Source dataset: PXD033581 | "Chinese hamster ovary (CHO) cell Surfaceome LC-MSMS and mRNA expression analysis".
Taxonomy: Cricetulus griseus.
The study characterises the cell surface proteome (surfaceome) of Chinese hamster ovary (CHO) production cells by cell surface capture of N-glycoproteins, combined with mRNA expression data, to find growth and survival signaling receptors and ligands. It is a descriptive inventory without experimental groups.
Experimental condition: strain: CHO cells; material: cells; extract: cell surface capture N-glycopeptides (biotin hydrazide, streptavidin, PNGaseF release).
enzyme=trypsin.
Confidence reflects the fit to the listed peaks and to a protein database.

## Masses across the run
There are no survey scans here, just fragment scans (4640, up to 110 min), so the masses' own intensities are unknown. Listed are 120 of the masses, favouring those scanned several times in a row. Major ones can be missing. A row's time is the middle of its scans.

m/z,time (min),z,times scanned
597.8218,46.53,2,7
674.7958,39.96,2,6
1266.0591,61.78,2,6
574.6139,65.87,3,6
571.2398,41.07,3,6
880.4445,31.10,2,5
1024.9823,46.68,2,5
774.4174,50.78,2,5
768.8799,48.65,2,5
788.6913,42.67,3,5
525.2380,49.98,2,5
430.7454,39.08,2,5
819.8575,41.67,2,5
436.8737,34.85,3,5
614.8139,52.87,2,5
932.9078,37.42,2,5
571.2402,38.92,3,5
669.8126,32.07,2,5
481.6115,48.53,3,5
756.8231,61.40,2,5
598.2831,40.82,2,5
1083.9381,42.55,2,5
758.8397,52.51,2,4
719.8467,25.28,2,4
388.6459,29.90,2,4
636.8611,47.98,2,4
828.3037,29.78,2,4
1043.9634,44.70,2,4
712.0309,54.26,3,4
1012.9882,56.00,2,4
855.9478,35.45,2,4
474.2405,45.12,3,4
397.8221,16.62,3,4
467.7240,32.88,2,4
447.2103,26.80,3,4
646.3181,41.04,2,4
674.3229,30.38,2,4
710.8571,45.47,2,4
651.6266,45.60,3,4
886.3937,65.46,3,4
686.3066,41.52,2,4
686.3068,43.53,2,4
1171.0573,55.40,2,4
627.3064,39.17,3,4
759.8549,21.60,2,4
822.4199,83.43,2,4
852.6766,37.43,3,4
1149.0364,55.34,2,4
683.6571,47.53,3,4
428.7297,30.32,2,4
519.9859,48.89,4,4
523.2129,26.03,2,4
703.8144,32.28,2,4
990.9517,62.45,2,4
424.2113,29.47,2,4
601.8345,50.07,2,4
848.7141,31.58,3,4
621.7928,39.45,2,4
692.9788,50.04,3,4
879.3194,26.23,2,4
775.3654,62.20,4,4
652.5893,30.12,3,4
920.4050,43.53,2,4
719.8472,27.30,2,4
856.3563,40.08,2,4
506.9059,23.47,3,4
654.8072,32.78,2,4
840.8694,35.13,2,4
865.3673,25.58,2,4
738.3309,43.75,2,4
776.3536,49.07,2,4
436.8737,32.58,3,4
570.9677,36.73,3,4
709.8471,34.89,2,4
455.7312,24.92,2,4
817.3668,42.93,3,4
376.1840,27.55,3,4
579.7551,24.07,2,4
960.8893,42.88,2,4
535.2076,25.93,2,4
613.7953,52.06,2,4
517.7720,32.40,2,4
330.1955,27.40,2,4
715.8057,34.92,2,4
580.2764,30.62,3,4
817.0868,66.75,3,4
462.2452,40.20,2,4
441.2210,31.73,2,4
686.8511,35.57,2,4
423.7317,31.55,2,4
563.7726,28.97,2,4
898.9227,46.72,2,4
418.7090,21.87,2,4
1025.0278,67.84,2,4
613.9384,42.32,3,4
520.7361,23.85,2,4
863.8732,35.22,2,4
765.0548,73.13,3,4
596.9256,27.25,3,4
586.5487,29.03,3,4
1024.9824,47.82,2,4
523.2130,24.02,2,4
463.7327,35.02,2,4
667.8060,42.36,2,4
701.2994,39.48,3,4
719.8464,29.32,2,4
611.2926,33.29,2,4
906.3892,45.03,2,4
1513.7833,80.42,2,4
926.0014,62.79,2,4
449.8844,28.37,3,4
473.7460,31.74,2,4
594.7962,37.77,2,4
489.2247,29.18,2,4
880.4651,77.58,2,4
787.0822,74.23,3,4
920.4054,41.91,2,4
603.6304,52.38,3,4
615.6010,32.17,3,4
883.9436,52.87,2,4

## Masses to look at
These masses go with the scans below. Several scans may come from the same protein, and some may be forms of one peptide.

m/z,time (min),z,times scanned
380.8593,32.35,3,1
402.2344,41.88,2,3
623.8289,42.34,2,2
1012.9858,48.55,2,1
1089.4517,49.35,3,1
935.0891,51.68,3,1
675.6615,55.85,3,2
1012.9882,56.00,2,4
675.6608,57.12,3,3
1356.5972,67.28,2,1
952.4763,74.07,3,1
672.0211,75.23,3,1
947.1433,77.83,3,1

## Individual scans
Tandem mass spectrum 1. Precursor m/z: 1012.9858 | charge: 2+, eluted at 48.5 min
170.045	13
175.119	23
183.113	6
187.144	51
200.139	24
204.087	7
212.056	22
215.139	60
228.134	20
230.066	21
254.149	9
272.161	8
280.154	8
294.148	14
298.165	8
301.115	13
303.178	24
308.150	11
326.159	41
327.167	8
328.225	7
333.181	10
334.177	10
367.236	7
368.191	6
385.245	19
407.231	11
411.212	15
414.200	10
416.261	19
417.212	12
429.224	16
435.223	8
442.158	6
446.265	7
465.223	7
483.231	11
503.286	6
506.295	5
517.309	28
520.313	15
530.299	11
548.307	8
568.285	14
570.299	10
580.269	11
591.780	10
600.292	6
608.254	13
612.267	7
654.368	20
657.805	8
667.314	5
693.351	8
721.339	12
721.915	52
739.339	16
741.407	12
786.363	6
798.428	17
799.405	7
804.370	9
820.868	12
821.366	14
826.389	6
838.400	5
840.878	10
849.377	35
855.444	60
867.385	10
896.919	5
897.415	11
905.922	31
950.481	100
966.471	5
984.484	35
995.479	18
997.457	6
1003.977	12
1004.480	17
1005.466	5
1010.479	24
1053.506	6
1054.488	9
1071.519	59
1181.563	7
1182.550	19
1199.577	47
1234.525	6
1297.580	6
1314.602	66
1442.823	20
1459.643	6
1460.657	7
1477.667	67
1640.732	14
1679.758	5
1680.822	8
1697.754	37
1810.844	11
Interpreted peaks: y1 +R = 175.119; y2 +Q = 303.178; y3 +I = 416.261; y4 +T = 517.309; y5 +H = 654.368; y6 +S = 741.407; y7 +G = 798.428; y8 +G = 855.444; y9 +E = 984.484; y10 +S = 1071.519; y11 +Q = 1199.577; y11++ = 600.292; y12 +N(deam) = 1314.602; y12++ = 657.805; y13 +Y = 1477.667; y13++ = 739.339; y14 +Y = 1640.732; y14++ = 820.868; y15 +G = 1697.754; y15++ = 849.377; y16 +L = 1810.844; y16++ = 905.922; b2 +TL = 215.139; b3 +L = 328.225; b4 +G = 385.245; b5 +Y = 548.307; y9-H2O = 966.471; y10-H2O = 1053.506; y10-NH3 = 1054.488; y11-H2O = 1181.563; y11-NH3 = 1182.550; y11-NH3++ = 591.780; y12-NH3 = 1297.580; y13-H2O = 1459.643; y16-H2O++ = 896.919; y16-NH3++ = 897.415; b4-H2O = 367.236; b5-H2O = 530.299; a2 = 187.144; a5 = 520.313; precursor-H2O++ = 1003.977; precursor-NH3++ = 1004.480; LGY internal = 334.177; YYN(deam) internal = 442.158; y14++ iso1 = 821.366; y13-H2O iso1 = 1460.657
Proposed sequence: TLLGYYN(deam)QSEGGSHTIQR (99%)
From: Ig-like domain-containing protein (A0A8C2QKK7)

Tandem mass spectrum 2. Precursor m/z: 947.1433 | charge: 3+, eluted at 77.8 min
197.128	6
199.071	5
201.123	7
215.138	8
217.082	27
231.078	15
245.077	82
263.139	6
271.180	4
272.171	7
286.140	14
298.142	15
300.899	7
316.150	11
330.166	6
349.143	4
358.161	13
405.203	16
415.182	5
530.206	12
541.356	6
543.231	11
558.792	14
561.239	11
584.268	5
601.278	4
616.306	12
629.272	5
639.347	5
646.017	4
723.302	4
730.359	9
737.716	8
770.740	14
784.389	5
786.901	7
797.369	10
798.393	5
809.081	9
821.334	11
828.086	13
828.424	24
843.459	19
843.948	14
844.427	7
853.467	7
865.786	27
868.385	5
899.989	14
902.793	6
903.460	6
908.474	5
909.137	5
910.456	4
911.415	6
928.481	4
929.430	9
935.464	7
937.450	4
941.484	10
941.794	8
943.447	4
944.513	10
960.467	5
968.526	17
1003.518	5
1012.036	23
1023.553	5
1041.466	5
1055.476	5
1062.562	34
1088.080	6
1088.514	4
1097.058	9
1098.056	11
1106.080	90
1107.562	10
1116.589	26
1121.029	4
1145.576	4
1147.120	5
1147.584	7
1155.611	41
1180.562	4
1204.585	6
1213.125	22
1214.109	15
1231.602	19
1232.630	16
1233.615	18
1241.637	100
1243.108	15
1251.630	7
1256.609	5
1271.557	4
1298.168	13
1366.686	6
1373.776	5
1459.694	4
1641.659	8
Interpreted peaks: y2 +PR = 272.171; y4 +IR = 541.356; y4++ = 271.180; y9 = 1116.589; y9++ = 558.792; y10 +D = 1231.602; y10++ = 616.306; y12 +LD = 1459.694; y12++ = 730.359; y13++ +I = 786.901; y14++ +L = 843.459; y15++ +L = 899.989; y16++ +H = 968.526; y17++ +S = 1012.036; y18++ +T = 1062.562; y19++ +S = 1106.080; y20++ +V = 1155.611; y21++ +N(deam) = 1213.125; y22++ +G = 1241.637; y22+++ = 828.086; y23++ +I = 1298.168; y23+++ = 865.786; b2 +DE = 245.077; b3 +I = 358.161; b4 +G = 415.182; b5 +N(deam) = 530.206; b6 +V = 629.272; b10 = 1041.466; y17-NH3++ = 1003.518; y19-H2O++ = 1097.058; y22-H2O++ = 1232.630; a2 = 217.082; a3 = 330.166; a6 = 601.278; precursor-NH3+++ = 941.484; IGN(deam) internal = 286.140; SVE-H2O internal = 298.142; SVE internal = 316.150; y22+++ iso1 = 828.424
Proposed sequence: DEIGN(deam)VSTSHLLILDDSVEMEIRPR (99%)
From: Dolichyl-diphosphooligosaccharide--protein glycosyltransferase subunit 1 (Rpn1, G3HID0)

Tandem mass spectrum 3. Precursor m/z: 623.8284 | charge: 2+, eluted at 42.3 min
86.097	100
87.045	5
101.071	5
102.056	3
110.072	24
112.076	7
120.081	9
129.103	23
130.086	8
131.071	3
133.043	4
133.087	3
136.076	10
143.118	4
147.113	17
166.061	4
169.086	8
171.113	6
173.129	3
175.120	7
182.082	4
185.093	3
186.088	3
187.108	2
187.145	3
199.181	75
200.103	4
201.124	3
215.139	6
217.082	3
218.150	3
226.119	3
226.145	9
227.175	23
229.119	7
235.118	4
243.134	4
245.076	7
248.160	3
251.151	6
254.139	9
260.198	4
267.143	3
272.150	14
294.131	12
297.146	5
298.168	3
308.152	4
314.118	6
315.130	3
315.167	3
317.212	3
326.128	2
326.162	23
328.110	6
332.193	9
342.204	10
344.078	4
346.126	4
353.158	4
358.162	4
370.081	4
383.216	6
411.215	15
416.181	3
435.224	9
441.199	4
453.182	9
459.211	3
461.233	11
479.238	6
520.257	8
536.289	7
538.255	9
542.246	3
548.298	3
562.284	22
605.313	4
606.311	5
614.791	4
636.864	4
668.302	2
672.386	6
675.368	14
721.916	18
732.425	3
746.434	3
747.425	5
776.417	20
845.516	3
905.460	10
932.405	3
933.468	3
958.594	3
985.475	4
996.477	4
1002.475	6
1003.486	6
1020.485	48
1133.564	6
Interpreted peaks: y1 +K = 147.113; y2 +A = 218.150; y3 +N = 332.193; y4 +E = 461.233; y5 +T = 562.284; y6 +L = 675.368; y7 +T = 776.417; y8 +E = 905.460; y9 +N(deam) = 1020.485; y10 +L = 1133.564; b2 +LL = 227.175; b3 +N(deam) = 342.204; y1-H2O = 129.103; y1-NH3 = 130.086; y2-NH3 = 201.124; y3-NH3 = 315.167; y9-H2O = 1002.475; a2 = 199.181; NA internal = 186.088; TL-CO internal = 187.145; TL internal = 215.139; N(deam)E-CO internal = 217.082; LN(deam) internal = 229.119; N(deam)E internal = 245.076; ENA internal = 315.130; N(deam)ET internal = 346.126; LN(deam)E internal = 358.162; TENA internal = 416.181; LN(deam)ET internal = 459.211; imm L/I = 86.097; imm E = 102.056; y9-H2O iso1 = 1003.486
Proposed sequence: LLN(deam)ETLTENAK (99%)
From: Tetraspanin (Tspan8, A0A8C2MNC9)

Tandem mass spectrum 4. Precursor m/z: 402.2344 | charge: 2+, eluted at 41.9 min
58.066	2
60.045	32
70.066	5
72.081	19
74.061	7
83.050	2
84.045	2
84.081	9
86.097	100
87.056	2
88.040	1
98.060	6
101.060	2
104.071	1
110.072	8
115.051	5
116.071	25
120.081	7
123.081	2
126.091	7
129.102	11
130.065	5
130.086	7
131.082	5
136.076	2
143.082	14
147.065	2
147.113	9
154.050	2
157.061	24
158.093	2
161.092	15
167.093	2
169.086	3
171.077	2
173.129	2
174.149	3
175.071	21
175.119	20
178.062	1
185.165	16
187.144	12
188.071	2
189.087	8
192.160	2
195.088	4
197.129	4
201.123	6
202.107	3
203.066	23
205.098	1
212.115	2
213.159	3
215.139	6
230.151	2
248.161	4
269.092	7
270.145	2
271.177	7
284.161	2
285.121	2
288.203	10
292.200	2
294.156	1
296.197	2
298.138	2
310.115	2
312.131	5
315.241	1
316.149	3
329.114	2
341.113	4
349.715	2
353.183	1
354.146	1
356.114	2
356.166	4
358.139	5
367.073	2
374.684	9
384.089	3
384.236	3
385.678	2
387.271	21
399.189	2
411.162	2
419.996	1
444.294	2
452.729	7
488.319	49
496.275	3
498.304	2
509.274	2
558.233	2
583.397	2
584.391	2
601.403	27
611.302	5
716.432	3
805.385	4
Interpreted peaks: y1 +R = 175.119; y2 +L = 288.203; y3 +V = 387.271; y4 +T = 488.319; y5 +L = 601.403; y6 +N(deam) = 716.432; b2 +SN(deam) = 203.066; b3 +L = 316.149; y1-NH3 = 158.093; y2-NH3 = 271.177; y5-H2O = 583.397; y5-H2O++ = 292.200; y6-H2O++ = 349.715; b3-H2O = 298.138; b4-H2O = 399.189; a1 = 60.045; a2 = 175.071; TV-CO internal = 173.129; VL-CO internal = 185.165; LT-CO internal = 187.144; LT-H2O internal = 197.129; TV internal = 201.123; VL internal = 213.159; LT internal = 215.139; imm V = 72.081; imm T = 74.061; imm L/I = 86.097
Proposed sequence: SN(deam)LTVLR (99%)
From: Integrin beta (Itgb5, A0A9J7FVW3)

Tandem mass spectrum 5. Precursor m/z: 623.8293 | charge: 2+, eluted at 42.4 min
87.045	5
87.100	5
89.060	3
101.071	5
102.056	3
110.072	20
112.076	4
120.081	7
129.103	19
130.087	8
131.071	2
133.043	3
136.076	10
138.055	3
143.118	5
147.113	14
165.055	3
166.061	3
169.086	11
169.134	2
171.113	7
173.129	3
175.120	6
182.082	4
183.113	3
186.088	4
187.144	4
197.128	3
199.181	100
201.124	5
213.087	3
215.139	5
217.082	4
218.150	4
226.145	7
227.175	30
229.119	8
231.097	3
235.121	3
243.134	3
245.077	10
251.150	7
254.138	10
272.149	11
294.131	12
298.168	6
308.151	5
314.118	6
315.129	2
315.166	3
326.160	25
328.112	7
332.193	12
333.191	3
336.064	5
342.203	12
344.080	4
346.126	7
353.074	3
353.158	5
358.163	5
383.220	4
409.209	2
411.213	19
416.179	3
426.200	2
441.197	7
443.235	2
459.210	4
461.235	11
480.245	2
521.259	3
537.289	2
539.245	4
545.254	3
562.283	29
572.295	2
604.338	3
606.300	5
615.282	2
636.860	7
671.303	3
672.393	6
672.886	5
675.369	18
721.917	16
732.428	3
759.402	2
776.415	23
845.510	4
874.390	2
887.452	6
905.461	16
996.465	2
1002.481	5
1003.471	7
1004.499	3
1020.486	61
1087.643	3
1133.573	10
Same precursor as scan 3 and at about the same time. The peaks in common include that scan's y3, y4, y5, y6, y7, y8, y9 and y10.
Interpreted peaks: y1 +K = 147.113; y2 +A = 218.150; y3 +N = 332.193; y4 +E = 461.235; y5 +T = 562.283; y6 +L = 675.369; y7 +T = 776.415; y8 +E = 905.461; y9 +N(deam) = 1020.486; y10 +L = 1133.573; b2 +LL = 227.175; b3 +N(deam) = 342.203; b5 +ET = 572.295; y1-H2O = 129.103; y1-NH3 = 130.087; y2-NH3 = 201.124; y3-NH3 = 315.166; y5-NH3 = 545.254; y8-H2O = 887.452; y9-H2O = 1002.481; a2 = 199.181; NA internal = 186.088; TL-CO internal = 187.144; TL-H2O internal = 197.128; ET-H2O internal = 213.087; TL internal = 215.139; N(deam)E-CO internal = 217.082; LN(deam) internal = 229.119; ET internal = 231.097; N(deam)E internal = 245.077; ENA internal = 315.129; N(deam)ET-H2O internal = 328.112; N(deam)ET internal = 346.126; LN(deam)E internal = 358.163; TENA internal = 416.179; LN(deam)ET internal = 459.210; imm E = 102.056
Proposed sequence: LLN(deam)ETLTENAK (99%)
From: Tetraspanin (Tspan8, A0A8C2MNC9)

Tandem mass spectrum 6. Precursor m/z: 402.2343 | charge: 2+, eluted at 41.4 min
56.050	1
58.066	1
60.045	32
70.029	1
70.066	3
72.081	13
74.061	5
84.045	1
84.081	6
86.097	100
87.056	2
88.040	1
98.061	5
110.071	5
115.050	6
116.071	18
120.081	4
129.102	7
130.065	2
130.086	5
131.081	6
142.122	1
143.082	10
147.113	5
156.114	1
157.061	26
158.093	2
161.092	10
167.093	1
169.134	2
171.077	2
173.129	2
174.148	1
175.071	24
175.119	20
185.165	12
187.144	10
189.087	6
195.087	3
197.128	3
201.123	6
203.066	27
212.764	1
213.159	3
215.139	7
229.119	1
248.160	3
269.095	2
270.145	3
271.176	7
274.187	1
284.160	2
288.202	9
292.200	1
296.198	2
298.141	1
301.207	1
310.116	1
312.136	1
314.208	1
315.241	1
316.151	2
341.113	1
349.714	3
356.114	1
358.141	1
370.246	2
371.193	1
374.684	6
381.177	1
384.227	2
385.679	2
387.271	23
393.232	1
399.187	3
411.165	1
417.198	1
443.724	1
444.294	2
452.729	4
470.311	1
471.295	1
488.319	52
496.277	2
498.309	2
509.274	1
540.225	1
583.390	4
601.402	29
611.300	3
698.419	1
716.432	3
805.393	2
Same precursor as scan 4. Shared peaks include that scan's b2, b3, y1, y2, y3, y4, y5 and y6.
Interpreted peaks: y1 +R = 175.119; y2 +L = 288.202; y3 +V = 387.271; y4 +T = 488.319; y5 +L = 601.402; y5++ = 301.207; y6 +N(deam) = 716.432; b2 +SN(deam) = 203.066; b3 +L = 316.151; b4 +T = 417.198; y1-NH3 = 158.093; y2-NH3 = 271.176; y3-NH3 = 370.246; y4-H2O = 470.311; y4-NH3 = 471.295; y5-H2O = 583.390; y5-H2O++ = 292.200; y6-H2O = 698.419; y6-H2O++ = 349.714; b3-H2O = 298.141; b4-H2O = 399.187; a1 = 60.045; a2 = 175.071; precursor-H2O++ = 393.232; TV-CO internal = 173.129; VL-CO internal = 185.165; LT-CO internal = 187.144; LT-H2O internal = 197.128; TV internal = 201.123; VL internal = 213.159; LT internal = 215.139; N(deam)L internal = 229.119; LTV-H2O internal = 296.198; LTV internal = 314.208; imm V = 72.081; imm T = 74.061; imm L/I = 86.097
Proposed sequence: SN(deam)LTVLR (99%)
From: Integrin beta (Itgb5, A0A9J7FVW3)

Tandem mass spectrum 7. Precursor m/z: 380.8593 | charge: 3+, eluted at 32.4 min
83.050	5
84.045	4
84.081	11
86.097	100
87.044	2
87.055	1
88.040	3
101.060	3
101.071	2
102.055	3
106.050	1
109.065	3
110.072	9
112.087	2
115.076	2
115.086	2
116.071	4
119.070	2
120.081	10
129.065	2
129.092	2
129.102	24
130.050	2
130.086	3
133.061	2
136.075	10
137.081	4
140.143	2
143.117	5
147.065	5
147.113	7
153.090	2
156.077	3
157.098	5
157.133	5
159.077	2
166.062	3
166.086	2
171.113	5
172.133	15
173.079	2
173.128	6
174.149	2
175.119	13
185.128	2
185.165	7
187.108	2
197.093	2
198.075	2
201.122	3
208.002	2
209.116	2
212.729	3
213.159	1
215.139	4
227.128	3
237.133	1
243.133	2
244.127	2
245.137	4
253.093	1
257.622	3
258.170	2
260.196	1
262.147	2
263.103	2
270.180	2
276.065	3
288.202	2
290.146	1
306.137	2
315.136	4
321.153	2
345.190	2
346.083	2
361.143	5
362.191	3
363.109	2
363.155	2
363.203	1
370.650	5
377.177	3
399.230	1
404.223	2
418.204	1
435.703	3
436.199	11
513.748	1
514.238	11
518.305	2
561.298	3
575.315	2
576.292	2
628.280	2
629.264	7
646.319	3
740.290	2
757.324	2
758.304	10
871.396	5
Interpreted peaks: y1 +R = 175.119; y2 +N(deam) = 290.146; y3 +S = 377.177; y4 +H = 514.238; y4++ = 257.622; y5 +D = 629.264; y5++ = 315.136; y6 +E = 758.304; y7 +I = 871.396; y7++ = 436.199; b2 +LG = 171.113; b3 +V = 270.180; y6-H2O = 740.290; y6-H2O++ = 370.650; a2 = 143.117; GV-CO internal = 129.102; GV internal = 157.098; VI-CO internal = 185.165; VI internal = 213.159; IE-CO internal = 215.139; IE internal = 243.133; DH internal = 253.093; imm E-H2O = 84.045; imm L/I = 86.097; imm D = 88.040; imm E = 102.055; imm H = 110.072; imm R-NH3 = 112.087
Proposed sequence: LGVIEDHSN(deam)R (99%)
From: Endoplasmin (Hsp90b1, G3HQM6)

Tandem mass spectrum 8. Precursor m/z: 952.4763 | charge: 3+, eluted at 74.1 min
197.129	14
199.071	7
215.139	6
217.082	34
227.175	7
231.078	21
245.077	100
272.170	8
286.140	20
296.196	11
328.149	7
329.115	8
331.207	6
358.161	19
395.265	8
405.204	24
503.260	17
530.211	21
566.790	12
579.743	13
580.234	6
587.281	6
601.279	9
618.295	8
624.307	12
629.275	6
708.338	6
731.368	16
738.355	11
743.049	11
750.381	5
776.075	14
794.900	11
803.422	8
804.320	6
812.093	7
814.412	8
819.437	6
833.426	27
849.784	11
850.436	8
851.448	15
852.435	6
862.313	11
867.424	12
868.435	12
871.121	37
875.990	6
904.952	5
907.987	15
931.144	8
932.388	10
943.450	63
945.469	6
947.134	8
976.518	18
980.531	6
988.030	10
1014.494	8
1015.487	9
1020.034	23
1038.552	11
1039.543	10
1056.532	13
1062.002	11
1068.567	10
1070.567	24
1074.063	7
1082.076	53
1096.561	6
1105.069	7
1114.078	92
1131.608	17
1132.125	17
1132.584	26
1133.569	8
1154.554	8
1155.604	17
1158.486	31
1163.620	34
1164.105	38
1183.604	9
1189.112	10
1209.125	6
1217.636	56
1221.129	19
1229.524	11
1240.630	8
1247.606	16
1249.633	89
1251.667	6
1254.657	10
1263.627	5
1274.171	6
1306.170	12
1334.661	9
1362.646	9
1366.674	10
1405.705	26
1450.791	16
Against scan 2, this peptide measures about 16.00 Da heavier. Recurring here: scan 2's b2, b3, b5, b6 and y2. Shifted by that mass, divided by the ion's charge: scan 2's y9 to 1132.584, y9++ to 566.790, y10 to 1247.606, y10++ to 624.307, y12++ to 738.355.
Interpreted peaks: y2 +PR = 272.170; y9 = 1132.584; y9++ = 566.790; y10 +D = 1247.606; y10++ = 624.307; y11 +D = 1362.646; y12++ +L = 738.355; y13++ +I = 794.900; y14++ +L = 851.448; y15++ +L = 907.987; y16++ +H = 976.518; y17++ +S = 1020.034; y18++ +T = 1070.567; y19++ +S = 1114.078; y20++ +V = 1163.620; y21++ +N(deam) = 1221.129; y22++ +G = 1249.633; y22+++ = 833.426; y23++ +I = 1306.170; y23+++ = 871.121; b2 +DE = 245.077; b3 +I = 358.161; b5 +GN(deam) = 530.211; b6 +V = 629.275; b11 = 1154.554; y10-CH4SO = 1183.604; y15-CH4SO++ = 875.990; y17-CH4SO++ = 988.030; y18-CH4SO++ = 1038.552; y19-CH4SO++ = 1082.076; y19-H2O++ = 1105.069; y20-CH4SO++ = 1131.608; y22-CH4SO++ = 1217.636; y22-H2O++ = 1240.630; y23-CH4SO++ = 1274.171; a2 = 217.082; a6 = 601.279; precursor-CH4SO+++ = 931.144; IGN(deam) internal = 286.140
Proposed sequence: DEIGN(deam)VSTSHLLILDDSVEM(ox)EIRPR (98%)
From: Dolichyl-diphosphooligosaccharide--protein glycosyltransferase subunit 1 (Rpn1, G3HID0)

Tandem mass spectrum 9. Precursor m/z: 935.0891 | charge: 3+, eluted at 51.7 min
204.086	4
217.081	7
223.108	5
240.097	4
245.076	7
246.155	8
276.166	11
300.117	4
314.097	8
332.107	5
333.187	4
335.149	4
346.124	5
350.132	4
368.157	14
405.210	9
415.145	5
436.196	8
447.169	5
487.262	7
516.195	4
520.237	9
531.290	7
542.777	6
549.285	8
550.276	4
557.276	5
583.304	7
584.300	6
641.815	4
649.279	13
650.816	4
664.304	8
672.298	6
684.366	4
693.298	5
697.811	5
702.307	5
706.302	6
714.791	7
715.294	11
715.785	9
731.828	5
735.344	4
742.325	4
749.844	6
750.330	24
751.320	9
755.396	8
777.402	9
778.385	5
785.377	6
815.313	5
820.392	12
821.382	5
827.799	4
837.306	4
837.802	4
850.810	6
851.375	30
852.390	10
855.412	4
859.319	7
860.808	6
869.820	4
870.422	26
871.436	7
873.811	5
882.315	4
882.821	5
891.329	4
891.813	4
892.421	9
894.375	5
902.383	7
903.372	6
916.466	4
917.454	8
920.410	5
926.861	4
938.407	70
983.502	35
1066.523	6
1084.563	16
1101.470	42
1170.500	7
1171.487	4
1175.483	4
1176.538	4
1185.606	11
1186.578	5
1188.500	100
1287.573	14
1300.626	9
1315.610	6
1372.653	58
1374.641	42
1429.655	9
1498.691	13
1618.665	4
Interpreted peaks: y2 +TR = 276.166; y3 +E = 405.210; y4 +D = 520.237; y5 +E = 649.279; y6 +T = 750.330; y7 +T = 851.375; y8 +S = 938.407; y9 +Y = 1101.470; y10 +S = 1188.500; y11 +V = 1287.573; y14 +N(deam)ES = 1618.665; b5 = 583.304; b6 +T = 684.366; b7 +A = 755.396; b8 +D = 870.422; b9 +I = 983.502; b10 +T = 1084.563; b10++ = 542.777; b11 +T = 1185.606; b12 +N(deam) = 1300.626; b12++ = 650.816; b13 +E = 1429.655; y8-H2O = 920.410; y10-H2O = 1170.500; y10-NH3 = 1171.487; y16-NH3++ = 902.383; b11-H2O++ = 584.300; b12-H2O++ = 641.815; b14-H2O = 1498.691; b14-H2O++ = 749.844; TN(deam) internal = 217.081; ED internal = 245.076; N(deam)ES-H2O internal = 314.097; N(deam)ES internal = 332.107; TN(deam)E internal = 346.124; TTN(deam)E internal = 447.169
Proposed sequence: KPEDITADITTN(deam)ESVSYSTTEDETR (99%)
From: Interleukin-1 receptor accessory protein (Il1rap, A0A8C2ME73)

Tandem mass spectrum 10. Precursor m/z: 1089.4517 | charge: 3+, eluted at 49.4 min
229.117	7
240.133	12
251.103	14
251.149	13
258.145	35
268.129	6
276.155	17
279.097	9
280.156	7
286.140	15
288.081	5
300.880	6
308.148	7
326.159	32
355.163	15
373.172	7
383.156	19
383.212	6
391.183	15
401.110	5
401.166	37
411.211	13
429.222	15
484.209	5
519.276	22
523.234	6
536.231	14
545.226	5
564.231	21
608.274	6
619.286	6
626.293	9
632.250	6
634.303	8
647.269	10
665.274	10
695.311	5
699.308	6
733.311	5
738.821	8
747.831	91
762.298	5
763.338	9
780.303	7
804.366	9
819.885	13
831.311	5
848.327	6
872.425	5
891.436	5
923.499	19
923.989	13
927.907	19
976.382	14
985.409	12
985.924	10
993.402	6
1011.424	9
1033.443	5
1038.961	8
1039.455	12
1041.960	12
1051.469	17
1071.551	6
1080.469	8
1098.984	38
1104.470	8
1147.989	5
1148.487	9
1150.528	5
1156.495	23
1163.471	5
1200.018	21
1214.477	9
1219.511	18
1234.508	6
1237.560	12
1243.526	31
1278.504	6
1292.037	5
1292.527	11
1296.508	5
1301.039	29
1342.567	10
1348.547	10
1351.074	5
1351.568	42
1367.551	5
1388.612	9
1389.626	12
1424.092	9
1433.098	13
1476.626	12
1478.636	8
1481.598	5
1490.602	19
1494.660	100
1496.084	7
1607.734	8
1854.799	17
Interpreted peaks: y2 +EK = 276.155; y3 +D = 391.183; y4 +K = 519.276; y5 +D = 634.303; y6 +E = 763.338; y7 +K = 891.436; b3 +N[+0.9840]GI = 286.140; b4 +D = 401.166; b5 +Y = 564.231; b6 +T = 665.274; b26++ = 1496.084; y3-H2O = 373.172; y12-H2O = 1478.636; y19-H2O++ = 1148.487; y22-H2O++ = 1292.527; b3-H2O = 268.129; b4-H2O = 383.156; b6-H2O = 647.269; b7-NH3 = 762.298; b8-H2O = 848.327; b11-H2O = 1163.471; a3 = 258.145; a5 = 536.231
Proposed sequence: N[+0.9840]GIDYTNSSNNLDSC[+58.0055]IPC[+58.0055]SVC[+58.0055]KEDKDEK (85%)
From: Tumor necrosis factor receptor superfamily member 10B (I79_001515, G3GUY9)

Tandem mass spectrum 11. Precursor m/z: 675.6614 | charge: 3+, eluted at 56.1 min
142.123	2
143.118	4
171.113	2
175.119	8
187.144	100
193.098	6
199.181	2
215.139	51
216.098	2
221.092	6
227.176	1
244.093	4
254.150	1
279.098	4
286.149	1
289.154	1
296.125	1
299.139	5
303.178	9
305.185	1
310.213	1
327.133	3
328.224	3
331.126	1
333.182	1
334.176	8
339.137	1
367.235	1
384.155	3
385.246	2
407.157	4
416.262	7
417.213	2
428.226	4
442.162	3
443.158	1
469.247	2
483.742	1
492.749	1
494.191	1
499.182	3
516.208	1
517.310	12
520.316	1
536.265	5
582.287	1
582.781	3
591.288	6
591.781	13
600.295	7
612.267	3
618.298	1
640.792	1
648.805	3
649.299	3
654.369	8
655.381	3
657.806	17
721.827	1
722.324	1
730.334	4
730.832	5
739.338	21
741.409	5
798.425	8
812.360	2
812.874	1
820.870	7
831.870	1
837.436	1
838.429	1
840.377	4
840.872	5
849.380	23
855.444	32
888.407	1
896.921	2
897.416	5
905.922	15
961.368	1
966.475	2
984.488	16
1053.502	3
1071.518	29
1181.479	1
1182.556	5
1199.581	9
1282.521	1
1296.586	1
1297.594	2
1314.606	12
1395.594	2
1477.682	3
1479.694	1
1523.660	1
The same neutral mass as scan 1, in a different charge state, but 8 min later. The peaks in common include scan 1's y11++, y12, y12++, y13, y13++, y14++, y15++ and y16++.
Interpreted peaks: y1 +R = 175.119; y2 +Q = 303.178; y3 +I = 416.262; y4 +T = 517.310; y5 +H = 654.369; y6 +S = 741.409; y7 +G = 798.425; y8 +G = 855.444; y8++ = 428.226; y9 +E = 984.488; y9++ = 492.749; y10 +S = 1071.518; y10++ = 536.265; y11 +Q = 1199.581; y11++ = 600.295; y12 +N(deam) = 1314.606; y12++ = 657.806; y13 +Y = 1477.682; y13++ = 739.338; y14++ +Y = 820.870; y15++ +G = 849.380; y16++ +L = 905.922; b2 +TL = 215.139; b3 +L = 328.224; b4 +G = 385.246; y2-NH3 = 286.149; y8-H2O = 837.436; y9-H2O = 966.475; y9-H2O++ = 483.742; y10-H2O = 1053.502; y11-NH3 = 1182.556; y11-H2O++ = 591.288; y11-NH3++ = 591.781; y12-H2O = 1296.586; y12-H2O++ = 648.805; y12-NH3++ = 649.299; y13-H2O++ = 730.334; y13-NH3++ = 730.832; y14-NH3++ = 812.360; y15-H2O++ = 840.377; y15-NH3++ = 840.872; y16-H2O++ = 896.921; y16-NH3++ = 897.416; b3-H2O = 310.213; b4-H2O = 367.235; a2 = 187.144; LG-CO internal = 143.118; LG internal = 171.113; GY-CO internal = 193.098; LL-CO internal = 199.181; QS internal = 216.098; GY internal = 221.092; LL internal = 227.176; N(deam)Q internal = 244.093; YN(deam) internal = 279.098; YY-CO internal = 299.139; YY internal = 327.133; N(deam)QS internal = 331.126; LGY internal = 334.176; GYY internal = 384.155; YN(deam)Q internal = 407.157; YYN(deam) internal = 442.162; YN(deam)QS internal = 494.191; GYYN(deam) internal = 499.182; y12-H2O iso1 = 1297.594
Proposed sequence: TLLGYYN(deam)QSEGGSHTIQR (99%)
From: Ig-like domain-containing protein (A0A8C2QKK7)

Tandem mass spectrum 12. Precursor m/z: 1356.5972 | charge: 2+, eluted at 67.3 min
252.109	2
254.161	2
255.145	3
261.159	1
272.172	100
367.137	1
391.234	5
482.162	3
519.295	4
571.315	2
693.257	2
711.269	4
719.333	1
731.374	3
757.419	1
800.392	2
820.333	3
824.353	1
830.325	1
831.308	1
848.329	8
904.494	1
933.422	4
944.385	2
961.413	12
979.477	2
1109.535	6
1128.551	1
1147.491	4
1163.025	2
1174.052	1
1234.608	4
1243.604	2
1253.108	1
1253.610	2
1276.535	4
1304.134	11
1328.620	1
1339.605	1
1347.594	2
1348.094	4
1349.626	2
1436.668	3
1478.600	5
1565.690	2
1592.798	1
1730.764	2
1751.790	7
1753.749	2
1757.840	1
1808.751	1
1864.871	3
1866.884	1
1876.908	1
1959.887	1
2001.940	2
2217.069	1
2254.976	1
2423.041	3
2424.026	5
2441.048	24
Interpreted peaks: y2 +PR = 272.172; y5 +IAD = 571.315; y7 +SV = 757.419; y8 +F = 904.494; y11 +SNE = 1234.608; y12 +D = 1349.626; y13 +S = 1436.668; y14 +E = 1565.690; y15 +W = 1751.790; y16 +I = 1864.871; y17 +H = 2001.940; b2 +HN = 252.109; b3 +N(deam) = 367.137; b4 +D = 482.162; b6 +TQ = 711.269; b7 +H = 848.329; b8 +I = 961.413; b9 +W = 1147.491; b10 +E = 1276.535; b12 +SD = 1478.600; b19 = 2254.976; b21 +AD = 2441.048; y2-H2O = 254.161; y2-NH3 = 255.145; b6-H2O = 693.257; b7-H2O = 830.325; b7-NH3 = 831.308; b8-NH3 = 944.385; b21-H2O = 2423.041; b21-NH3 = 2424.026; a7 = 820.333; a8 = 933.422; precursor-H2O++ = 1347.594; precursor-NH3++ = 1348.094
Proposed sequence: HNN(deam)DTQHIWESDSNEFSVIADPR (95%)
From: Endoplasmin (Hsp90b1, G3HQM6)

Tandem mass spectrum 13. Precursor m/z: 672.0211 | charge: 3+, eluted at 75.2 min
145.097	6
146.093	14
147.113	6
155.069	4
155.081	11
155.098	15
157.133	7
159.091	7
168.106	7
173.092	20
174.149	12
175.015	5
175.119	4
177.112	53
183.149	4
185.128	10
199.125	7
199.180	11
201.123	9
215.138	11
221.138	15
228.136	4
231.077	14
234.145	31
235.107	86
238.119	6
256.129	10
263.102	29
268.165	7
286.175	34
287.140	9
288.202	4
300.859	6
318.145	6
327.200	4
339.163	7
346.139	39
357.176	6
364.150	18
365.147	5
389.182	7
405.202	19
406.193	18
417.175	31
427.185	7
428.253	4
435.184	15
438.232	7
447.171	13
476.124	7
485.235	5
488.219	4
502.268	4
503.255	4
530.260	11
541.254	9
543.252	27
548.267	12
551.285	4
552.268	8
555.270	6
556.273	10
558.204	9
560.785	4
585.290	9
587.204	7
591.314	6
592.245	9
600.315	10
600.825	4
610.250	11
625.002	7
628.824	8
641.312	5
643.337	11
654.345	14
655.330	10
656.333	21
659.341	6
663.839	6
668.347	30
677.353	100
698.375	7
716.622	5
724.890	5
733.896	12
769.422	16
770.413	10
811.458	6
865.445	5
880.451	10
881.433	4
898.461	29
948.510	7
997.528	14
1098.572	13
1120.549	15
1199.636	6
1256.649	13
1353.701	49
Interpreted peaks: y1 +K = 147.113; y2 +S = 234.145; y4 +GD = 406.193; y5 +H = 543.252; y6 +L = 656.333; y7 +I = 769.422; y8 +E = 898.461; y9 +V = 997.528; y10 +T = 1098.572; y11 +T = 1199.636; y11++ = 600.315; y12 +G = 1256.649; y12++ = 628.824; y13 +P = 1353.701; y13++ = 677.353; y14++ +I = 733.896; b2 +N(deam)F = 263.102; b3 +T = 364.150; b4 +A = 435.184; b5 +L = 548.267; y8-H2O = 880.451; y8-NH3 = 881.433; y11-H2O++ = 591.314; y13-H2O++ = 668.347; y14-H2O++ = 724.890; b3-H2O = 346.139; b4-H2O = 417.175; b5-H2O = 530.260; b6-H2O = 643.337; a2 = 235.107; TA-CO internal = 145.097; PG internal = 155.081; AL-CO internal = 157.133; TA internal = 173.092; AL internal = 185.128; TV internal = 201.123; PGT-H2O internal = 238.119; PGT internal = 256.129; IPG internal = 268.165; TAL internal = 286.175; PGTT internal = 357.176; PGTTVE internal = 585.290
Proposed sequence: N(deam)FTALIPGTTVEILHGDSK (99%)
From: Integrin beta (Itgb5, A0A9J7FVW3)

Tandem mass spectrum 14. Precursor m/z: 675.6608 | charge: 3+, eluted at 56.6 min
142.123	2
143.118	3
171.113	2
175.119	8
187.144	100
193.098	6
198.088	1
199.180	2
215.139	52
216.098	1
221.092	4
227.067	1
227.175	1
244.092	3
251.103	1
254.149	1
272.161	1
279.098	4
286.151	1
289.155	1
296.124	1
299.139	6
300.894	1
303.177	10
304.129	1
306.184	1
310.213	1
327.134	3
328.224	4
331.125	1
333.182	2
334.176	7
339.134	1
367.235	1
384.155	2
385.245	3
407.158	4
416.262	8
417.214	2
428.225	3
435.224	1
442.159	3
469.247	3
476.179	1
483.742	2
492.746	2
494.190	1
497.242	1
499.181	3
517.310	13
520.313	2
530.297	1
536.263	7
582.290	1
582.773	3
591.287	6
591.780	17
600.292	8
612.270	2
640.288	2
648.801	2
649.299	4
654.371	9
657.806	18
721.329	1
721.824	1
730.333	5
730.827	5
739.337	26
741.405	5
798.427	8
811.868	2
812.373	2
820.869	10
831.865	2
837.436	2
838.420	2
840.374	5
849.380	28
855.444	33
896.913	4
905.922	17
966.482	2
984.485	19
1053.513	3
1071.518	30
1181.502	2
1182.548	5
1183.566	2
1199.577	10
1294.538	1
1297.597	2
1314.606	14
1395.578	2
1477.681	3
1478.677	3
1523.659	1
The same precursor as scan 11. Recurring here: that scan's y11, y11++, y12, y12++, y13++, y14++, y15++ and y16++.
Interpreted peaks: y1 +R = 175.119; y2 +Q = 303.177; y3 +I = 416.262; y4 +T = 517.310; y5 +H = 654.371; y6 +S = 741.405; y7 +G = 798.427; y8 +G = 855.444; y8++ = 428.225; y9 +E = 984.485; y9++ = 492.746; y10 +S = 1071.518; y10++ = 536.263; y11 +Q = 1199.577; y11++ = 600.292; y12 +N(deam) = 1314.606; y12++ = 657.806; y13++ +Y = 739.337; y14++ +Y = 820.869; y15++ +G = 849.380; y16++ +L = 905.922; b2 +TL = 215.139; b3 +L = 328.224; b4 +G = 385.245; y2-NH3 = 286.151; y8-H2O = 837.436; y8-NH3 = 838.420; y9-H2O = 966.482; y9-H2O++ = 483.742; y10-H2O = 1053.513; y11-NH3 = 1182.548; y11-H2O++ = 591.287; y11-NH3++ = 591.780; y12-H2O++ = 648.801; y12-NH3++ = 649.299; y13-H2O++ = 730.333; y13-NH3++ = 730.827; y14-H2O++ = 811.868; y15-H2O++ = 840.374; y16-H2O++ = 896.913; b3-H2O = 310.213; b4-H2O = 367.235; b5-H2O = 530.297; a2 = 187.144; LG-CO internal = 143.118; LG internal = 171.113; GY-CO internal = 193.098; QS-H2O internal = 198.088; LL-CO internal = 199.180; QS internal = 216.098; GY internal = 221.092; LL internal = 227.175; N(deam)Q internal = 244.092; YN(deam)-CO internal = 251.103; YN(deam) internal = 279.098; YY-CO internal = 299.139; YY internal = 327.134; N(deam)QS internal = 331.125; LGY internal = 334.176; GYY internal = 384.155; YN(deam)Q internal = 407.158; YYN(deam) internal = 442.159; YN(deam)QS internal = 494.190; LGYY internal = 497.242; GYYN(deam) internal = 499.181; y14-H2O++ iso1 = 812.373
Proposed sequence: TLLGYYN(deam)QSEGGSHTIQR (99%)
From: Ig-like domain-containing protein (A0A8C2QKK7)

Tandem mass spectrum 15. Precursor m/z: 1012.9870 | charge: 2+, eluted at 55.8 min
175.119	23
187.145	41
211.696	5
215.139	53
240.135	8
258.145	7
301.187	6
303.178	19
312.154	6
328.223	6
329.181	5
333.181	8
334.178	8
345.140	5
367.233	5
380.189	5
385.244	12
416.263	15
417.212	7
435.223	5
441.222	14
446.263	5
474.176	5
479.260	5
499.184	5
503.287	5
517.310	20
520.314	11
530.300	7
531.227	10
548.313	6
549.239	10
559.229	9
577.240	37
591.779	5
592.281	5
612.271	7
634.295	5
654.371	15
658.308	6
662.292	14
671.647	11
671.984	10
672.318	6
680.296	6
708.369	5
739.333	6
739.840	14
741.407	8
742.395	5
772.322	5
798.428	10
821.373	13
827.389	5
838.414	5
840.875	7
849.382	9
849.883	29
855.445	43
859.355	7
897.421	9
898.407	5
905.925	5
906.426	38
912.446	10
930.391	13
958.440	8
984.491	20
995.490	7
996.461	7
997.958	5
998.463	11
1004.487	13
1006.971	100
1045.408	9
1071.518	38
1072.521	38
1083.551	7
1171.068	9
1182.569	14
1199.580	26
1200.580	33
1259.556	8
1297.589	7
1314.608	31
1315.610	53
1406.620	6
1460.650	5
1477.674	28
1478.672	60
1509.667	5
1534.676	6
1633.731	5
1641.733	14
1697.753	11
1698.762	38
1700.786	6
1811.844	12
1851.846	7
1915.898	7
The same neutral mass as scan 14, at another charge. Recurring here: that scan's y8, y9, y10, y11, y12, y13++, y15++ and y16++.
Interpreted peaks: y1 +R = 175.119; y2 +Q = 303.178; y3 +I = 416.263; y4 +T = 517.310; y5 +H = 654.371; y6 +S = 741.407; y7 +G = 798.428; y8 +G = 855.445; y9 +E = 984.491; y10 +S = 1071.518; y11 +Q = 1199.580; y12 +N(deam) = 1314.608; y13 +Y = 1477.674; y13++ = 739.333; y15 +GY = 1697.753; y15++ = 849.382; y16++ +L = 905.925; b2 +TL = 215.139; b3 +L = 328.223; b4 +G = 385.244; b5 +Y = 548.313; y8-NH3 = 838.414; y11-NH3++ = 591.779; y12-NH3 = 1297.589; y13-NH3 = 1460.650; y15-NH3++ = 840.875; y16-NH3++ = 897.421; b4-H2O = 367.233; b5-H2O = 530.300; a2 = 187.145; a5 = 520.314; precursor-NH3++ = 1004.487; LGY internal = 334.178; QSE internal = 345.140; GYYN(deam) internal = 499.184; y11-NH3++ iso1 = 592.281; y10 iso1 = 1072.521; y11 iso1 = 1200.580
Proposed sequence: TLLGYYN(deam)QSEGGSHTIQR (98%)
From: Ig-like domain-containing protein (A0A8C2QKK7)

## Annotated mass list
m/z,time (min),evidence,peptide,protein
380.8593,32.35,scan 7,LGVIEDHSN(deam)R,Hsp90b1
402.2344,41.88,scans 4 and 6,SN(deam)LTVLR,Itgb5
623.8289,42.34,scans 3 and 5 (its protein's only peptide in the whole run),LLN(deam)ETLTENAK,Tspan8 (rests on one peptide)
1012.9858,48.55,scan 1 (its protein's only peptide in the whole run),TLLGYYN(deam)QSEGGSHTIQR,Ig-like domain-containing protein (A0A8C2QKK7) (rests on one peptide)
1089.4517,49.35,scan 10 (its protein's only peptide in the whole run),N[+0.9840]GIDYTNSSNNLDSC[+58.0055]IPC[+58.0055]SVC[+58.0055]KEDKDEK,Tumor necrosis factor receptor superfamily member 10B (G3GUY9) (rests on one peptide)
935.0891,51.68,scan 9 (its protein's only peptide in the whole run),KPEDITADITTN(deam)ESVSYSTTEDETR,Il1rap (rests on one peptide)
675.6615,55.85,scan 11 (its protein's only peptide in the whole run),TLLGYYN(deam)QSEGGSHTIQR,Ig-like domain-containing protein (A0A8C2QKK7) (rests on one peptide)
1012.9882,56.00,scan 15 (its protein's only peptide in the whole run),TLLGYYN(deam)QSEGGSHTIQR,Ig-like domain-containing protein (A0A8C2QKK7) (rests on one peptide)
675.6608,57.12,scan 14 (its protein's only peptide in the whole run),TLLGYYN(deam)QSEGGSHTIQR,Ig-like domain-containing protein (A0A8C2QKK7) (rests on one peptide)
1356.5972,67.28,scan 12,HNN(deam)DTQHIWESDSNEFSVIADPR,Hsp90b1
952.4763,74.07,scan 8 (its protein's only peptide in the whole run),DEIGN(deam)VSTSHLLILDDSVEM(ox)EIRPR,Rpn1 (rests on one peptide)
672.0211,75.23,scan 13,N(deam)FTALIPGTTVEILHGDSK,Itgb5
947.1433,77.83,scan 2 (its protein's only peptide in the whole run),DEIGN(deam)VSTSHLLILDDSVEMEIRPR,Rpn1 (rests on one peptide)

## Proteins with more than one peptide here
- Scans 4, 6 and 13: 2 peptides of Integrin beta (Itgb5, A0A9J7FVW3). These scans cover residues 370-388 and 727-733 of its 827 residues.
- Scans 7 and 12: 2 peptides of Endoplasmin (Hsp90b1, G3HQM6). These scans cover residues 215-237 and 494-503 of its 803 residues.